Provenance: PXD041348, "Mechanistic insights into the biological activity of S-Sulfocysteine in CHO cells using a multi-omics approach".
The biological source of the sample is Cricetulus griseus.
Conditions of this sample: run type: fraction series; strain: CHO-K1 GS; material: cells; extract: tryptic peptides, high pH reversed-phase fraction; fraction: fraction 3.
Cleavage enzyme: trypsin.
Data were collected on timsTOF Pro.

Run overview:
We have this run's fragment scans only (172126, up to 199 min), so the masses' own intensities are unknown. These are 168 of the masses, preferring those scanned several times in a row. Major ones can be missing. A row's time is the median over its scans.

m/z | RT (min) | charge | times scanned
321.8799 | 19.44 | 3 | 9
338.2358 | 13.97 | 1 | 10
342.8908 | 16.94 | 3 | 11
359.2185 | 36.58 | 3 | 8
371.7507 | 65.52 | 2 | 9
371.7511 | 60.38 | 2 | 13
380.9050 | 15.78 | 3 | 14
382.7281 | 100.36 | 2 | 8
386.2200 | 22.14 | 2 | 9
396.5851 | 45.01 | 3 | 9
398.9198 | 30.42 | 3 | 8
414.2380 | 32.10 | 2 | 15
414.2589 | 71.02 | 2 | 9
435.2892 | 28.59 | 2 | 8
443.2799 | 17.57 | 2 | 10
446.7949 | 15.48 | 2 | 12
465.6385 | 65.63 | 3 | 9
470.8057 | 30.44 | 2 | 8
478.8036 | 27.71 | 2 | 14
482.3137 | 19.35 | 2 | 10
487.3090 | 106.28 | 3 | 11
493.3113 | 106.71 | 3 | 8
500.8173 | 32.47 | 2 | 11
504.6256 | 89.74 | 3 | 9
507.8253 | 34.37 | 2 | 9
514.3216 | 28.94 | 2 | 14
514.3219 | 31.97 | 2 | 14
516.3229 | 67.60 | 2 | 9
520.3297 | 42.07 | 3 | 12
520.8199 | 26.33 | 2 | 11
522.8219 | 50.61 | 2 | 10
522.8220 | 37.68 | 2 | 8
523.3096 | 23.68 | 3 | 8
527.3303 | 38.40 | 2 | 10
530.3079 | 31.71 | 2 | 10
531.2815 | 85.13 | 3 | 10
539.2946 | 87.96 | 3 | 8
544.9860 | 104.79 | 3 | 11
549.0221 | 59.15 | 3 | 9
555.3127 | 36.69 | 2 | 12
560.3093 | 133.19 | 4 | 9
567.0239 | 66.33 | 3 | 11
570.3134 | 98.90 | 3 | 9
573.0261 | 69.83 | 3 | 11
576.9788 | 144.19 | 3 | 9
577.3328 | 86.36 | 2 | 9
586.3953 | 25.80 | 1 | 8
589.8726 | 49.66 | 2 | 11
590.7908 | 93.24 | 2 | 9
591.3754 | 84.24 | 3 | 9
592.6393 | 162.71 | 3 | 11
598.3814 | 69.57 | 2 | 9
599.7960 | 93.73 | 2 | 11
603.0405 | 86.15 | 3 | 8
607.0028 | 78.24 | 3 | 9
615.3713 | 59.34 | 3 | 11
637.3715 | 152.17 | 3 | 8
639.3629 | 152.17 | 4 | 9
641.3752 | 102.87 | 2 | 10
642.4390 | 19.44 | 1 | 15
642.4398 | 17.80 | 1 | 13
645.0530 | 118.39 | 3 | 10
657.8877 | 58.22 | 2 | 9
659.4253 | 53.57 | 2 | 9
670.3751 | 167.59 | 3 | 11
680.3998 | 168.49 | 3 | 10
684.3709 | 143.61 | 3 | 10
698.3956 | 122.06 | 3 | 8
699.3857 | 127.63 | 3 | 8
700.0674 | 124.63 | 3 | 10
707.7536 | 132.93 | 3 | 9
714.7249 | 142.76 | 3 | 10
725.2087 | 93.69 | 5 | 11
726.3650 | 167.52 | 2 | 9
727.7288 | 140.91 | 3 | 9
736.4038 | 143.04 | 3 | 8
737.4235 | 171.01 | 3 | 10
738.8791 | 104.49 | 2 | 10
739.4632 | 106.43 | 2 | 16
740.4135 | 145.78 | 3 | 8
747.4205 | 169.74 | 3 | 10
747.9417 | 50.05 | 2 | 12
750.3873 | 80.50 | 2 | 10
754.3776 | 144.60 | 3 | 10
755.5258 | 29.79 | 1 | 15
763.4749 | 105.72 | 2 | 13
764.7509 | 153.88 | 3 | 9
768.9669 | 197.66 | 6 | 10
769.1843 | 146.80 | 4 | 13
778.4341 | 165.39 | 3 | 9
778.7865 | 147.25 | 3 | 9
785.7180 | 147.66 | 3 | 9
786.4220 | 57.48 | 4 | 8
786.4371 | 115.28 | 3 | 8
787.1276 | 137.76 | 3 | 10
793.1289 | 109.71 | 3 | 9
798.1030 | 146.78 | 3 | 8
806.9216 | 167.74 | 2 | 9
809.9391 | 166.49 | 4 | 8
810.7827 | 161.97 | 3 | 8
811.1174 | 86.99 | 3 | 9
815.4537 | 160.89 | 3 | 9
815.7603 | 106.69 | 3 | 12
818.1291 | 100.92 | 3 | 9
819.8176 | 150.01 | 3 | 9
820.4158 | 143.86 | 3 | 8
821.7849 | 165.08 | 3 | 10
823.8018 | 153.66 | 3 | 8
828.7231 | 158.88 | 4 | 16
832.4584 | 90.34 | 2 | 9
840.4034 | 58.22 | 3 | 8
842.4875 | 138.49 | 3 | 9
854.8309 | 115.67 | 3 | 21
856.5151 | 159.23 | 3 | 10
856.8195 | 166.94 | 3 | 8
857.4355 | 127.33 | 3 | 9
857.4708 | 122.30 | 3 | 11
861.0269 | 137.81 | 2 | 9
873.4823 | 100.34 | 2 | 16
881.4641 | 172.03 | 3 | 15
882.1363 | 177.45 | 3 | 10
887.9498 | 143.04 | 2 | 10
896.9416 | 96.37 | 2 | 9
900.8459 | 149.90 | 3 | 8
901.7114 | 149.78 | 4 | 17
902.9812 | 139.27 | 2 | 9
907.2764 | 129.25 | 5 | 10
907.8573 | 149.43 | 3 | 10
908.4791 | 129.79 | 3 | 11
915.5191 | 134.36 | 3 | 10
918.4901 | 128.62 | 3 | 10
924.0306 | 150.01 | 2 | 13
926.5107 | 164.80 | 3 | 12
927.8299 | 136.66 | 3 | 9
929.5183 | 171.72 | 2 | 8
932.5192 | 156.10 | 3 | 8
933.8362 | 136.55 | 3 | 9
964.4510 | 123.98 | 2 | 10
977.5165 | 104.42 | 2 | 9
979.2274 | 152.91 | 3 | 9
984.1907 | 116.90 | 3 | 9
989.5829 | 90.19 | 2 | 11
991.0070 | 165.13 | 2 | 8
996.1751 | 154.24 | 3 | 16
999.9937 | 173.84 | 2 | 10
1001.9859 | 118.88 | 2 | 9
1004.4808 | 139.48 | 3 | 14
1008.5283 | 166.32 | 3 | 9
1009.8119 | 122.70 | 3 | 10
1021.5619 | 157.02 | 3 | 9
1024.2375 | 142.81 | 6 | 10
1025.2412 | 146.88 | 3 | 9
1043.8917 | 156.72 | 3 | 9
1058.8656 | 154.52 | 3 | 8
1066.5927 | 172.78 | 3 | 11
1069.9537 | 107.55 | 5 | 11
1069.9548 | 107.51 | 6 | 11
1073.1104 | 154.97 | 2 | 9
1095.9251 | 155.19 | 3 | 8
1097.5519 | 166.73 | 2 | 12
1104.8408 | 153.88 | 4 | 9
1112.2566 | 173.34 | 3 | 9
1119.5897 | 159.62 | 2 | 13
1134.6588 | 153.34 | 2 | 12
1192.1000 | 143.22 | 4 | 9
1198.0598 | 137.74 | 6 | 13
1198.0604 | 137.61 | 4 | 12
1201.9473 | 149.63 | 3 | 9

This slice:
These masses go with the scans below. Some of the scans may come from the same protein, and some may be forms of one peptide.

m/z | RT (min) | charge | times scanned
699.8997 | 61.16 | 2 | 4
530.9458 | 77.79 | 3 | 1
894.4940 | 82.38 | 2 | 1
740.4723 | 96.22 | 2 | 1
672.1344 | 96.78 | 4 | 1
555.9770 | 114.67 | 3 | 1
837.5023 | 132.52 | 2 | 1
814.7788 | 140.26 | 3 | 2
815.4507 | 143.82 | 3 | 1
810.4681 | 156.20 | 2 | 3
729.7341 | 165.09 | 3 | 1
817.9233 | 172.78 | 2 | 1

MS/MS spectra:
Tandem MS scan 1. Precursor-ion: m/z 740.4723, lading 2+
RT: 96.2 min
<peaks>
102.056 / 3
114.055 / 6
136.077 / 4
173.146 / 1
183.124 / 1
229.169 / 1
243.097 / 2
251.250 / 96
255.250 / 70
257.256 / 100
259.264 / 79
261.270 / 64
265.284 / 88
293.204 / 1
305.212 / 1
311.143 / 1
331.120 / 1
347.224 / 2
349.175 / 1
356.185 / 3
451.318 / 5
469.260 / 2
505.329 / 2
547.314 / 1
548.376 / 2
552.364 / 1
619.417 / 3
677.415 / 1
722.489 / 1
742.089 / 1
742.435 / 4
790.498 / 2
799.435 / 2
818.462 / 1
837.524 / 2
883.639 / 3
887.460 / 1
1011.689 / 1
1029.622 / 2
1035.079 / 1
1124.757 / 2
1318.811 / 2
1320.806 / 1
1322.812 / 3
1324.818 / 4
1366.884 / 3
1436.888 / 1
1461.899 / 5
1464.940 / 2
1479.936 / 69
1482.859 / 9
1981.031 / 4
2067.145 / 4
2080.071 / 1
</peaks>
Peak labels: 1479.94: parent | 114.06: b_1 | 451.32: y_1 | 883.64: y_2 | 102.06: imm E | 619.42: y_5++ | 1366.88: y_6 | 356.19: b_3 | 1029.62: b_6 | 469.26: b_4 | 1124.76: y_4 | 243.10: b_2 | 305.21: tag ion | 1011.69: y_3
Putative peptide: (+42.01)-AELIQK(+304.21)K(+304.21)
Estimated confidence: low, 55%
Alternatives: (+42.01)-AEILQK(+304.21)K(+304.21) (very low, 30%)
The sequence fits with Ile and with Leu.

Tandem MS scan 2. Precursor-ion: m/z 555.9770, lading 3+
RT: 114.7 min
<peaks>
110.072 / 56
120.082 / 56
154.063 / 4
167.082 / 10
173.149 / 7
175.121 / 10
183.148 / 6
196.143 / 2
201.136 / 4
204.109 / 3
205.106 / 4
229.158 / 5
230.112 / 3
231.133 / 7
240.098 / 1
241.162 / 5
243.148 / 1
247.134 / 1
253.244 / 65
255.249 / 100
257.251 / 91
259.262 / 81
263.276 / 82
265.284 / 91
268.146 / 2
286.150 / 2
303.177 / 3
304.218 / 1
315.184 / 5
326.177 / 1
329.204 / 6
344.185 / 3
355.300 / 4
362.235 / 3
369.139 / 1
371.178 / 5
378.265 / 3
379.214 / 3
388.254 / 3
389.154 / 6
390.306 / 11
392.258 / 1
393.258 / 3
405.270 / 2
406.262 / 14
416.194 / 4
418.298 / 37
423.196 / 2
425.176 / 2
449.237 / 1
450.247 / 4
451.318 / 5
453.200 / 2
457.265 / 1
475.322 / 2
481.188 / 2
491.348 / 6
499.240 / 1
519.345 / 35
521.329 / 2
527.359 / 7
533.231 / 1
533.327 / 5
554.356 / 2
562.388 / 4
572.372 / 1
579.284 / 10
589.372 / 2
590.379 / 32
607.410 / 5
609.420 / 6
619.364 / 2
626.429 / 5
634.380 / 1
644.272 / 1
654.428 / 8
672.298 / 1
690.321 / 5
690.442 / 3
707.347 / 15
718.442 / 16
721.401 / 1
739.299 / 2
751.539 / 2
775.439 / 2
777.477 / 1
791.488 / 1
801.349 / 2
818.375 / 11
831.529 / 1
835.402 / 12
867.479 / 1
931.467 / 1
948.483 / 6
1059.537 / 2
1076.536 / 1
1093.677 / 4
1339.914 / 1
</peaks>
Peak labels: 120.08: imm F | 519.35: b_2 | 590.38: b_3 | 718.44: b_4 | 707.35: y_5 | 406.26: b_1 | 835.40: y_6 | 818.38: y_6-NH3 | 579.28: y_4 | 175.12: y_1 | 948.48: y_7 | 491.35: a_2 | 690.32: y_5-NH3 | 450.25: y_3 | 562.39: a_3 | 378.27: a_1 | 690.44: a_4 | 303.18: y_2 | 286.15: y_2-NH3 | 1059.54: y_8-NH3 | 572.37: b_3-H2O | 533.23: internal-QQEF | 831.53: b_5 | 1076.54: y_8 | 931.47: y_7-NH3
Putative peptide: (+304.21)-TLAQLQQEFQR
Estimated confidence: high, 99%

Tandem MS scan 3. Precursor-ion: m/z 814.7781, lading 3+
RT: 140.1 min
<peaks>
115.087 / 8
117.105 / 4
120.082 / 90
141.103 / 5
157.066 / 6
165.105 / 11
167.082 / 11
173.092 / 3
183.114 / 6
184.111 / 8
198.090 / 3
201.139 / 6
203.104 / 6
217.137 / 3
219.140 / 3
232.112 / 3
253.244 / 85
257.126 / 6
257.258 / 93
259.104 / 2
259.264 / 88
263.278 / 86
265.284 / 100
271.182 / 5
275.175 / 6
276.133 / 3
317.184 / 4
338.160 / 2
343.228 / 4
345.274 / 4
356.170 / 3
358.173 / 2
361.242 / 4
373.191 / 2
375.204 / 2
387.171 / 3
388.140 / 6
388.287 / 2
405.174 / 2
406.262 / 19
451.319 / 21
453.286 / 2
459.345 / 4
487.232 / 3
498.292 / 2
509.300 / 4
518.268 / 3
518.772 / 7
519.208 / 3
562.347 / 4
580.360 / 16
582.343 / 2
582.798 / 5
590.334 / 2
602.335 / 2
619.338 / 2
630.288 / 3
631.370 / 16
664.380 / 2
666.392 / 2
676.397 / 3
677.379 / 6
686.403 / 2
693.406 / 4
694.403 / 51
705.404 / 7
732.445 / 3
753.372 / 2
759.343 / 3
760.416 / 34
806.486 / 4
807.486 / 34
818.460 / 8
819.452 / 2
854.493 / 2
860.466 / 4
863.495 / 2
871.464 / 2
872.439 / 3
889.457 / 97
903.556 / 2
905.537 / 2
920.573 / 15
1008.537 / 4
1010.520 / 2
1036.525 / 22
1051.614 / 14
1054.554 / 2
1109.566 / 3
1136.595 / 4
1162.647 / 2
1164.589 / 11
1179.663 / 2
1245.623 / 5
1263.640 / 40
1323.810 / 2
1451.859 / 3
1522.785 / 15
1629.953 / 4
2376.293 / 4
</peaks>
Peak labels: 889.46: b_5 | 120.08: imm F | 694.40: y_3 | 1263.64: b_8 | 807.49: y_4 | 760.42: b_4 | 1036.53: b_6 | 451.32: y_1 | 406.26: b_1 | 631.37: b_3 | 580.36: y_2 | 920.57: y_5 | 1051.61: y_6 | 1164.59: b_7 | 677.38: y_3-NH3 | 1008.54: a_6 | 562.35: y_2-H2O | 1136.60: a_7 | 276.13: internal-FQ | 872.44: b_5-NH3 | 487.23: internal-QVQM | 676.40: y_3-H2O | 903.56: y_5-NH3 | 1010.52: y_14-NH3++ | 1162.65: y_7-NH3 | 405.17: internal-EFQ | 590.33: y_7++ | 375.20: internal-FQV | 373.19: internal-QML | 1179.66: y_7
Putative peptide: (+304.21)-TPQEEFQVQMLLNEK(+304.21)
Estimated confidence: high, 99%

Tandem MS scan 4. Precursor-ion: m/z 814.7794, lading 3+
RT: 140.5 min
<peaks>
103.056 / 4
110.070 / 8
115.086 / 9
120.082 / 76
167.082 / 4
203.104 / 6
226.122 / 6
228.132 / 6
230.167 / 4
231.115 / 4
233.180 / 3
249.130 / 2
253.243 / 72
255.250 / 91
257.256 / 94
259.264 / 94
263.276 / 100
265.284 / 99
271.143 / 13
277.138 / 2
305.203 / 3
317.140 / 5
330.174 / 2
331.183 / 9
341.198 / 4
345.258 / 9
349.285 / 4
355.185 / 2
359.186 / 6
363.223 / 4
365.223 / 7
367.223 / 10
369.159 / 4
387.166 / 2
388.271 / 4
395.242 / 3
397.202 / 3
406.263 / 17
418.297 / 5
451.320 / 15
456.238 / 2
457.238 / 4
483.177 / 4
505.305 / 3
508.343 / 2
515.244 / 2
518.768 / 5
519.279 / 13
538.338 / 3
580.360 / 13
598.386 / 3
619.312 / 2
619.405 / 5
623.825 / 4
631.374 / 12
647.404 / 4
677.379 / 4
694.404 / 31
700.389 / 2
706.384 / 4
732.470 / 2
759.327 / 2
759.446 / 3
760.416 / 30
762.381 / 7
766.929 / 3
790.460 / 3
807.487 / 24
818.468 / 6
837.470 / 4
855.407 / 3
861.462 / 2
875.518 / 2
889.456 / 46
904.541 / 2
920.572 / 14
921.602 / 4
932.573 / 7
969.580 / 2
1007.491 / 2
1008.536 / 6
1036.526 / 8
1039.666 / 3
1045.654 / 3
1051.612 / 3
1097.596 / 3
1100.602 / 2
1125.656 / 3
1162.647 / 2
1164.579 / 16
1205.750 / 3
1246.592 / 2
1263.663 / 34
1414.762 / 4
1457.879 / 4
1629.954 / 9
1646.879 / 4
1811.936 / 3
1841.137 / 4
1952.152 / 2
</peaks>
The same precursor as scan 3 and at about the same time. Recurring here: scan 3's b_7, b_8, y_1, y_2, y_3, y_4, y_5 and y_6.
Peak labels: 120.08: imm F | 889.46: b_5 | 1263.66: b_8 | 694.40: y_3 | 760.42: b_4 | 807.49: y_4 | 406.26: b_1 | 1164.58: b_7 | 451.32: y_1 | 920.57: y_5 | 580.36: y_2 | 631.37: b_3 | 1036.53: b_6 | 1008.54: a_6 | 677.38: y_3-NH3 | 1051.61: y_6 | 1811.94: y_12 | 790.46: y_4-NH3 | 395.24: y_4-H2O++ | 1162.65: y_7-NH3 | 759.33: internal-PQEEFQ | 861.46: a_5
Putative peptide: (+304.21)-TPQEEFQVQMLLNEK(+304.21)
Estimated confidence: high, 99%

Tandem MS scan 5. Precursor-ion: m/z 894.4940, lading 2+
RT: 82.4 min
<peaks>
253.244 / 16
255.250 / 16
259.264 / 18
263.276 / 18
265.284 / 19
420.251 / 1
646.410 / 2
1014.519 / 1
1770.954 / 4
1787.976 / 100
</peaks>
Peak labels: 1787.98: parent | 646.41: b_3 | 1014.52: y_6
Putative peptide: (+304.21)-DILQSC(+57.02)QTSK(+304.21)
Estimated confidence: low, 60%

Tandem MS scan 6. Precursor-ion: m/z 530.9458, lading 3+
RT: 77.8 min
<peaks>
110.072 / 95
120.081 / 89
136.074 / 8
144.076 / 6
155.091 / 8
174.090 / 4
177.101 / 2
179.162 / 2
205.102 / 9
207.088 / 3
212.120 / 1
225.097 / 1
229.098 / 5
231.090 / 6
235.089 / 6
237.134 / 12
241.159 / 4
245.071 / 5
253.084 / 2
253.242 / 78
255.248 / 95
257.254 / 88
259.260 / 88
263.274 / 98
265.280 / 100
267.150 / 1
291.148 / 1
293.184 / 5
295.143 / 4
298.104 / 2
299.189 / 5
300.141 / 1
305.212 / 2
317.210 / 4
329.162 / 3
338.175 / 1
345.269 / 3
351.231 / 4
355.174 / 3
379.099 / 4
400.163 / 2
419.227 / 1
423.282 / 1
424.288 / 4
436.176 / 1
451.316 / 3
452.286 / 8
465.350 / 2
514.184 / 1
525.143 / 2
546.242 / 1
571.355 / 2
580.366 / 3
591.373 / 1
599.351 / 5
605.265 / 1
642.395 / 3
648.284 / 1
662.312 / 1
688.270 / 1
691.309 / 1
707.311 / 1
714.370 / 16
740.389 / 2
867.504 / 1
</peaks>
Peak labels: 110.07: imm H | 120.08: imm F | 714.37: b_3 | 452.29: b_1 | 599.35: b_2 | 424.29: a_1 | 580.37: y_2 | 451.32: y_1 | 571.36: a_2 | 305.21: tag ion | 740.39: y_3 | 400.16: internal-FDH
Putative peptide: (+304.21)-FFDHC(+57.02)EK(+304.21)
Estimated confidence: fairly high, 95%

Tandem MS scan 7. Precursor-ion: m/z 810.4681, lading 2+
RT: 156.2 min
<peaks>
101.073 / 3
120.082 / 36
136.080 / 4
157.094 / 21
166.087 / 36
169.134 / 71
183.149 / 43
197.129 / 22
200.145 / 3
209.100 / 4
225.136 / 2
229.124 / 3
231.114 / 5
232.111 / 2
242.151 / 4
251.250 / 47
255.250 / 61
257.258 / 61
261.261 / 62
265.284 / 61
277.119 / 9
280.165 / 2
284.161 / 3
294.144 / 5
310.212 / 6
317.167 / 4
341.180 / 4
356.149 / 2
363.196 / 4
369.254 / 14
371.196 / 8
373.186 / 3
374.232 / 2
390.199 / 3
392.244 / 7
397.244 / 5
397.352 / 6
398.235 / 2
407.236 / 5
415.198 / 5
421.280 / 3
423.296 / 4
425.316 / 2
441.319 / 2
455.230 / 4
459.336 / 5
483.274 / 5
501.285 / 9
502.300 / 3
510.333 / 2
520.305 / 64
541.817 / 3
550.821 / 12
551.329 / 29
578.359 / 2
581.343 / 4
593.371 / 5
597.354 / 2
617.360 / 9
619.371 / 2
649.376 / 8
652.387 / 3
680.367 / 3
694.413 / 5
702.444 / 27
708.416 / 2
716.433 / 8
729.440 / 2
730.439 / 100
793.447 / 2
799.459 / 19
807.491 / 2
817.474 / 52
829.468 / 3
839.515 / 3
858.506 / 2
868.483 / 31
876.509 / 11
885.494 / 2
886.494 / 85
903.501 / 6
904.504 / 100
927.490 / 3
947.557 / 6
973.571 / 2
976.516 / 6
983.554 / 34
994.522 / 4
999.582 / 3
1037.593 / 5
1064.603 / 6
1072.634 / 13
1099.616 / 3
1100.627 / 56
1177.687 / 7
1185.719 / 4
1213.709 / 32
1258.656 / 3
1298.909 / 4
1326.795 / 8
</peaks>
Peak labels: 730.44: b_4 | 904.50: b_6 | 886.49: b_6-H2O | 169.13: internal-PV-CO | 520.31: b_2 | 1100.63: b_8 | 817.47: b_5 | 166.09: y_1 | 120.08: imm F | 983.55: b_7-H2O | 1213.71: b_9 | 702.44: a_4 | 197.13: internal-PV | 799.46: b_5-H2O | 1072.63: a_8 | 876.51: a_6 | 277.12: y_2-NH3 | 617.36: b_3 | 1326.80: b_10 | 716.43: y_6 | 392.24: b_1 | 310.21: internal-PVI | 397.24: internal-SPVI | 294.14: y_2 | 1185.72: a_9 | 423.30: internal-PVIL | 242.15: internal-LQ | 502.30: b_2-H2O | 284.16: internal-SPV | 390.20: y_3-NH3
Putative peptide: (+304.21)-SQPISSPVILQF
Estimated confidence: high, 99%

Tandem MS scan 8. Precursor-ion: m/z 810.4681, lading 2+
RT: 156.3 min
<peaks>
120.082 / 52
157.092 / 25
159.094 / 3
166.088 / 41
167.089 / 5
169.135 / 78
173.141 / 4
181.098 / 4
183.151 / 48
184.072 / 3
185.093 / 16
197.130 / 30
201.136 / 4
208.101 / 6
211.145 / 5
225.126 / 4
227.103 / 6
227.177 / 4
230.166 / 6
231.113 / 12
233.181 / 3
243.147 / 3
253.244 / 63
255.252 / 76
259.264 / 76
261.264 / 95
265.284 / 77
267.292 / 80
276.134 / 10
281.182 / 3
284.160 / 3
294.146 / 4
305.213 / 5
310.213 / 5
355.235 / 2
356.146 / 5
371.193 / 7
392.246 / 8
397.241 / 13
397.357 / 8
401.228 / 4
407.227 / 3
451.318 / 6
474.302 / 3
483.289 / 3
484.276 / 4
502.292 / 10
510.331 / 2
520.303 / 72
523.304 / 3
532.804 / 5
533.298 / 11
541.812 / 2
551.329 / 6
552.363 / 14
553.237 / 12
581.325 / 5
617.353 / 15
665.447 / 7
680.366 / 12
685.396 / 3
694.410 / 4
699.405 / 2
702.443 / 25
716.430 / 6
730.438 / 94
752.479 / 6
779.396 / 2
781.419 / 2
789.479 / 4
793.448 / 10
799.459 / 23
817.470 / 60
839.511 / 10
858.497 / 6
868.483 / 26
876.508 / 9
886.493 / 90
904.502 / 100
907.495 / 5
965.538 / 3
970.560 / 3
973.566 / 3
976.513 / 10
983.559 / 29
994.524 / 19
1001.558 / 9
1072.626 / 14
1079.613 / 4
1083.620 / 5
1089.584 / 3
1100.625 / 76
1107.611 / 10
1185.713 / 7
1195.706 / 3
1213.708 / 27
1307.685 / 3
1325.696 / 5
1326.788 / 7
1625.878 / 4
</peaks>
The same precursor as scan 7 and at about the same time. Recurring here: that scan's b_5, b_6, b_8, b_9, b_10, y_1, y_2 and y_6.
Peak labels: 904.50: b_6 | 730.44: b_4 | 886.49: b_6-H2O | 1100.63: b_8 | 520.30: b_2 | 817.47: b_5 | 120.08: imm F | 166.09: y_1 | 1213.71: b_9 | 702.44: a_4 | 799.46: b_5-H2O | 185.09: internal-SP | 617.35: b_3 | 1072.63: a_8 | 397.24: internal-SPVI | 276.13: y_2-H2O | 502.29: b_2-H2O | 1001.56: b_7 | 876.51: a_6 | 392.25: b_1 | 1326.79: b_10 | 371.19: internal-SSPV | 1185.71: a_9 | 716.43: y_6 | 211.15: internal-PI | 310.21: internal-PVI | 305.21: tag ion | 581.33: internal-PISSPV | 294.15: y_2 | 789.48: a_5 | 407.23: y_3 | 1195.71: b_9-H2O | 973.57: a_7 | 284.16: internal-SPV | 699.41: y_6-NH3 | 355.24: internal-ILQ
Putative peptide: (+304.21)-SQPISSPVILQF
Estimated confidence: high, 99%

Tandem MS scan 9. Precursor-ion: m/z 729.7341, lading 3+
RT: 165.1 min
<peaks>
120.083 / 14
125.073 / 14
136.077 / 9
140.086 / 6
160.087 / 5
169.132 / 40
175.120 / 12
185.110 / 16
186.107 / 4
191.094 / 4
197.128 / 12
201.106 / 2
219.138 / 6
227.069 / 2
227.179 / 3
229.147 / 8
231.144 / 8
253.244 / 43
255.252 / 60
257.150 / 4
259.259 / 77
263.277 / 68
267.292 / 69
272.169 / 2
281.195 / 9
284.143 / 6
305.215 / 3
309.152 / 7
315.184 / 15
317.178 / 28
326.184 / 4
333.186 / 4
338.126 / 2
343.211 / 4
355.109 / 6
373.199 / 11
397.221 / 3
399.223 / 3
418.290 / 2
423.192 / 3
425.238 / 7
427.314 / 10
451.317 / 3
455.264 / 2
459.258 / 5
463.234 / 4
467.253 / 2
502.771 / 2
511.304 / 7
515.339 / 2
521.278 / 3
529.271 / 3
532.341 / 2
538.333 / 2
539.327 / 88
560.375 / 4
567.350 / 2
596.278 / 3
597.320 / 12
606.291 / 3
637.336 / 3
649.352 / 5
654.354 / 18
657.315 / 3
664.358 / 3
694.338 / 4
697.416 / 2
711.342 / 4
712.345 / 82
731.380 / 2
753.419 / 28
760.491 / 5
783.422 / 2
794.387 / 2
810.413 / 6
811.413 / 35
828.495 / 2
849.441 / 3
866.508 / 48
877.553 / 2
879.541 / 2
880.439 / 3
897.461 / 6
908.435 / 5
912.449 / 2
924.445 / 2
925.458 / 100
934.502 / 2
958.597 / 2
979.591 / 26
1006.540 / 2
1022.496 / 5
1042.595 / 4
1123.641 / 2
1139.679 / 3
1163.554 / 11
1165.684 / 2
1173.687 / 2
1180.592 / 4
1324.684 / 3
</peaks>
Peak labels: 925.46: b_5 | 539.33: y_5 | 712.35: b_3 | 866.51: y_8 | 169.13: internal-PV-CO | 811.41: b_4 | 753.42: y_7 | 979.59: y_9 | 654.35: y_6 | 597.32: b_2 | 197.13: internal-PV | 175.12: y_1 | 136.08: imm Y | 425.24: y_8-NH3++ | 897.46: a_5 | 1022.50: b_6 | 908.44: b_5-NH3 | 694.34: b_3-H2O | 326.18: y_3-NH3 | 343.21: y_3 | 637.34: y_6-NH3 | 397.22: internal-PWL | 305.22: tag ion | 272.17: y_2 | 1165.68: y_10 | 783.42: a_4
Putative peptide: (+304.21)-YEDVNPWLLVDPVAPR
Estimated confidence: high, 99%

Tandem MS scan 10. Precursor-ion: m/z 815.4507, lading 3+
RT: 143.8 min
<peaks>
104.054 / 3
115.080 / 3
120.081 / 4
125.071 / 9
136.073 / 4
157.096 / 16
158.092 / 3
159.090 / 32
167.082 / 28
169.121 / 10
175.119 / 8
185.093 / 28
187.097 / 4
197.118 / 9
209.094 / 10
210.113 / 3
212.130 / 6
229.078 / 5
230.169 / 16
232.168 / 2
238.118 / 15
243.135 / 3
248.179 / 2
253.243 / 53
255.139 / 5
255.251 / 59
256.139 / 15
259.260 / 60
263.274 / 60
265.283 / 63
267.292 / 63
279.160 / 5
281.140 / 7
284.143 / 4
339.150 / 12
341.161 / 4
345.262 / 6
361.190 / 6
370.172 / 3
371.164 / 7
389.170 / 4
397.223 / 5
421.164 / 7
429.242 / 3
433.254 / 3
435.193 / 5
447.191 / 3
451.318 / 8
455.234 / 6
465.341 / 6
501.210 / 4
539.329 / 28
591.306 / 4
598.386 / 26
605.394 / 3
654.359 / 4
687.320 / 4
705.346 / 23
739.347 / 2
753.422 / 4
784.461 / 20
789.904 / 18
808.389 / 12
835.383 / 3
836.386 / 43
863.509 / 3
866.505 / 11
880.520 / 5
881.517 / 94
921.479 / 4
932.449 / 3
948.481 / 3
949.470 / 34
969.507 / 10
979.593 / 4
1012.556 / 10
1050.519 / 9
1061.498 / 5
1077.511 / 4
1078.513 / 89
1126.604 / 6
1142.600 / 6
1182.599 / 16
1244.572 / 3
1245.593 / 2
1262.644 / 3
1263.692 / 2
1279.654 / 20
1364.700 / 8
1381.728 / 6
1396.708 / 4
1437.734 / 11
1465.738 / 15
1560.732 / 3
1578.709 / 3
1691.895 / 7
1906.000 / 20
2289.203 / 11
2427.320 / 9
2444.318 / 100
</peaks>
Against scan 9, this peptide measures about 257.15 Da heavier. Shared peaks include scan 9's y_1, y_5, y_6, y_7, y_8 and y_9. Moved by the same mass: scan 9's b_3 to 969.51 (b_5 here), b_5 to 1182.60 (b_7 here), b_6 to 1279.65 (b_8 here).
Peak labels: 2444.32: parent | 159.09: imm W | 539.33: y_5 | 1906.00: b_13 | 1279.65: b_8 | 789.90: b_10++ | 1182.60: b_7 | 1465.74: b_9 | 1437.73: a_9 | 866.51: y_8 | 969.51: b_5 | 175.12: y_1 | 1691.90: b_11 | 1126.60: b_17-H2O++ | 654.36: y_6 | 979.59: y_9 | 136.07: imm Y | 753.42: y_7 | 158.09: y_1-NH3 | 1262.64: b_8-NH3
Putative peptide: (+304.21)-TRYEDVNPWLLVDPVAPR
Estimated confidence: fairly high, 90%

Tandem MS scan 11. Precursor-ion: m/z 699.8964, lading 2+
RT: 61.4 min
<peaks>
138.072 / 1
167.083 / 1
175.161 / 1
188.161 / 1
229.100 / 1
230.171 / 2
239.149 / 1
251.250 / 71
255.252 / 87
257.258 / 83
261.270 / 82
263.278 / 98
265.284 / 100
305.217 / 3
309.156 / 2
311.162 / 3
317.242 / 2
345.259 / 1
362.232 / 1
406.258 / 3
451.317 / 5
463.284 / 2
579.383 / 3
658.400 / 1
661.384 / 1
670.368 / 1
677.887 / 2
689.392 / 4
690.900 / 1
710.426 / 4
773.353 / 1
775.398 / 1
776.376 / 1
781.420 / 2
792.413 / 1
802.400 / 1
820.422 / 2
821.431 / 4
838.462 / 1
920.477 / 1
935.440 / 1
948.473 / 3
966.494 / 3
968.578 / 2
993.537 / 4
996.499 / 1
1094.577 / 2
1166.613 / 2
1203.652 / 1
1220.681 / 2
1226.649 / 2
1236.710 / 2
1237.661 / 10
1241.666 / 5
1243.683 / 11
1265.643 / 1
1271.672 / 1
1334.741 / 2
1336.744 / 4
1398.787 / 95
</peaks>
Peak labels: 1398.79: parent | 451.32: y_1 | 710.43: y_3 | 993.54: y_6 | 689.39: b_4 | 406.26: b_1 | 305.22: tag ion | 948.47: b_6 | 579.38: y_2 | 463.28: b_2 | 820.42: b_5 | 802.40: b_5-H2O | 690.90: parent-H2O++ | 661.38: a_4
Putative peptide: (+304.21)-TGPEMQK(+304.21)
Estimated confidence: fairly high, 90%

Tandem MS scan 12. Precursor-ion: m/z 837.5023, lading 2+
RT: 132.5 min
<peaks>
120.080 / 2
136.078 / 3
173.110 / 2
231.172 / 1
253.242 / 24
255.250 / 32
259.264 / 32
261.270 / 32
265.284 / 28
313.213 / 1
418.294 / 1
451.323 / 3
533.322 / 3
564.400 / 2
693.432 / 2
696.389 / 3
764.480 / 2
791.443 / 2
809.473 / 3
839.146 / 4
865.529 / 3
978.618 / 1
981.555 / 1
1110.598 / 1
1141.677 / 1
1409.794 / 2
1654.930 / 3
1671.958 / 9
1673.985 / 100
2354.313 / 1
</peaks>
Peak labels: 1673.99: parent | 533.32: b_2 | 451.32: y_1 | 865.53: y_5 | 136.08: imm Y | 809.47: b_4 | 696.39: b_3 | 764.48: y_4 | 564.40: y_2 | 981.56: b_6 | 1141.68: y_7 | 978.62: y_6 | 418.29: b_1 | 1110.60: b_7
Putative peptide: (+304.21)-LDYITAEIK(+304.21)
Estimated confidence: fairly high, 90%

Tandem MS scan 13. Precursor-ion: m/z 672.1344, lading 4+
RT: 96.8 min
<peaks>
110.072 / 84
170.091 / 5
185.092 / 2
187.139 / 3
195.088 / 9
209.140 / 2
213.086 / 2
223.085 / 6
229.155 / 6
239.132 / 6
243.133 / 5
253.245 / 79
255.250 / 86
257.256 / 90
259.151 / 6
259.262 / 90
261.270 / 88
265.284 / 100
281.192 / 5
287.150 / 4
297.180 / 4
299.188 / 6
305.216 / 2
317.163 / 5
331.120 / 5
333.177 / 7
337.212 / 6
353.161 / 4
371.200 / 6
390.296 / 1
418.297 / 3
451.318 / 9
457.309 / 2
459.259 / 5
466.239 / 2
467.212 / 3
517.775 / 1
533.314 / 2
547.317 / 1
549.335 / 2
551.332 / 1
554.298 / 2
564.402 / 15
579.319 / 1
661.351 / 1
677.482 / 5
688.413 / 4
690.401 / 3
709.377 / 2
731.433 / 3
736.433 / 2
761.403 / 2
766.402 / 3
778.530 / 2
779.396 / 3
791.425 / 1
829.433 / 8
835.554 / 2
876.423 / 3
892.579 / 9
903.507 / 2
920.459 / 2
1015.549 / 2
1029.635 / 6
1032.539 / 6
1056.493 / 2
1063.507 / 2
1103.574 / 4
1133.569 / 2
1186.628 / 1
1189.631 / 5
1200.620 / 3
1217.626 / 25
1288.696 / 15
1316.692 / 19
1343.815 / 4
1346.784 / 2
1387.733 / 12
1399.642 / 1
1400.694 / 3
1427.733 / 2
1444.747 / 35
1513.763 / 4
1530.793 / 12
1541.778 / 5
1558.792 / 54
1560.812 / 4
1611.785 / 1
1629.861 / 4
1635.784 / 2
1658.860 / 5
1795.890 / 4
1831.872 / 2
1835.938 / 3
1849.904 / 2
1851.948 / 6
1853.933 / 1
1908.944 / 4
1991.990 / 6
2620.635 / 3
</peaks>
Peak labels: -
Putative peptide: no confident match
Seems to contain ions of: (+304.21)-IMRPDDANVAGNVHGGTILK(+304.21) [z=4] - 451.32: y_1 | 549.34: b_2 | 564.40: y_2 | 835.55: y_5 | 892.58: y_6 | 1029.64: y_7 | 1217.63: b_8 | 1316.69: b_9 | 1387.73: b_10 | 1444.75: b_11 | 1558.79: b_12 | 1851.95: b_15

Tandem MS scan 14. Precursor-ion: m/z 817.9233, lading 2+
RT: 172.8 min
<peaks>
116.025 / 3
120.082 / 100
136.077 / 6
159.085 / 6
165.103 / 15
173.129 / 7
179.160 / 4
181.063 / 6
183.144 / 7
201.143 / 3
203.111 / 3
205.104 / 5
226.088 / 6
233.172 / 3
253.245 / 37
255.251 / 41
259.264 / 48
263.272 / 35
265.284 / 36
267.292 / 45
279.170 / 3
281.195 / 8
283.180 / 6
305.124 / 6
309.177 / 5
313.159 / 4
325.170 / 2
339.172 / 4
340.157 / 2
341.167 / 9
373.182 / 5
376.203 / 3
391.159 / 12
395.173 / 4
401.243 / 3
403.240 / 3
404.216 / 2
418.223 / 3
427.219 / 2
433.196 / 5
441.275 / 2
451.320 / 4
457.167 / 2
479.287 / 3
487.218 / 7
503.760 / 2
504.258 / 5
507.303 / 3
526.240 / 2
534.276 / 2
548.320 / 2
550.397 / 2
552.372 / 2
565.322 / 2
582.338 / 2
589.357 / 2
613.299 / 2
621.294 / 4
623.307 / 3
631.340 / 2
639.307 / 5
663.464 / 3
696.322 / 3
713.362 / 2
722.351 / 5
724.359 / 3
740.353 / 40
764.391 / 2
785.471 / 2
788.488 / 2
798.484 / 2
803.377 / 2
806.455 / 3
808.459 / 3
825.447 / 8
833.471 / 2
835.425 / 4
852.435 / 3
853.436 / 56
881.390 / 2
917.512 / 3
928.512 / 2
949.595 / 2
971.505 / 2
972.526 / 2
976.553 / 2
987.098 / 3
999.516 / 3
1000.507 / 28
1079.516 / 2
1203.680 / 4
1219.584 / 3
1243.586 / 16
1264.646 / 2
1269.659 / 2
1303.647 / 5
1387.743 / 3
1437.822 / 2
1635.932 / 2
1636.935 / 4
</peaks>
Peak labels: 120.08: imm F | 853.44: b_5 | 740.35: b_4 | 1000.51: b_6 | 1243.59: b_8 | 391.16: internal-FQD | 825.45: a_5 | 639.31: b_3 | 722.35: b_4-H2O | 835.43: b_5-H2O | 621.29: b_3-H2O | 279.17: y_2 | 764.39: y_6-H2O
Putative peptide: (+304.21)-SSC(+57.02)TLFQDIFL
Estimated confidence: high, 99%

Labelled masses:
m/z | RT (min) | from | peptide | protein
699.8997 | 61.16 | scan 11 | (+304.21)-TGPEMQK(+304.21) | Multiple inositol polyphosphate phosphatase 1 (A0A061I9C8)
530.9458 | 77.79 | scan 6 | (+304.21)-FFDHC(+57.02)EK(+304.21) | Multiple inositol polyphosphate phosphatase 1 (A0A061I9C8)
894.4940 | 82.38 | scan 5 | (+304.21)-DILQSC(+57.02)QTSK(+304.21) (uncertain) | Multiple inositol polyphosphate phosphatase 1 (A0A061I9C8), if the peptide is right
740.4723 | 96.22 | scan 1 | (+42.01)-AELIQK(+304.21)K(+304.21) (I or L uncertain) | Pfdn6
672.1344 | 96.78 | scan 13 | unknown | -
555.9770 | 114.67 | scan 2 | (+304.21)-TLAQLQQEFQR | Pfdn6
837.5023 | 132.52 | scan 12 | (+304.21)-LDYITAEIK(+304.21) | Pfdn6
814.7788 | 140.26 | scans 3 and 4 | (+304.21)-TPQEEFQVQMLLNEK(+304.21) | Multiple inositol polyphosphate phosphatase 1 (A0A061I9C8)
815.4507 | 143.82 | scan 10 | (+304.21)-TRYEDVNPWLLVDPVAPR | Multiple inositol polyphosphate phosphatase 1 (A0A061I9C8)
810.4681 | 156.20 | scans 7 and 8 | (+304.21)-SQPISSPVILQF | Multiple inositol polyphosphate phosphatase 1 (A0A061I9C8)
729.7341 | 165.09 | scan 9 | (+304.21)-YEDVNPWLLVDPVAPR | Multiple inositol polyphosphate phosphatase 1 (A0A061I9C8)
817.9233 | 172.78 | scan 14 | (+304.21)-SSC(+57.02)TLFQDIFL | Multiple inositol polyphosphate phosphatase 1 (A0A061I9C8)

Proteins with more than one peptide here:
- Scans 1, 2 and 12: 3 peptides of Prefoldin subunit 6 (Pfdn6, G3I6W5). These scans cover residues 2-8, 80-88 and 107-117 of its 127 residues.
- Scans 3, 4, 6, 7, 8, 9, 10, 11 and 14: 7 peptides of Multiple inositol polyphosphate phosphatase 1 (H671_3g11297, A0A061I9C8). These scans cover residues 88-105, 259-265, 285-291, 366-376, 388-399 and 458-472 of its 529 residues. Scan 5 may belong here too.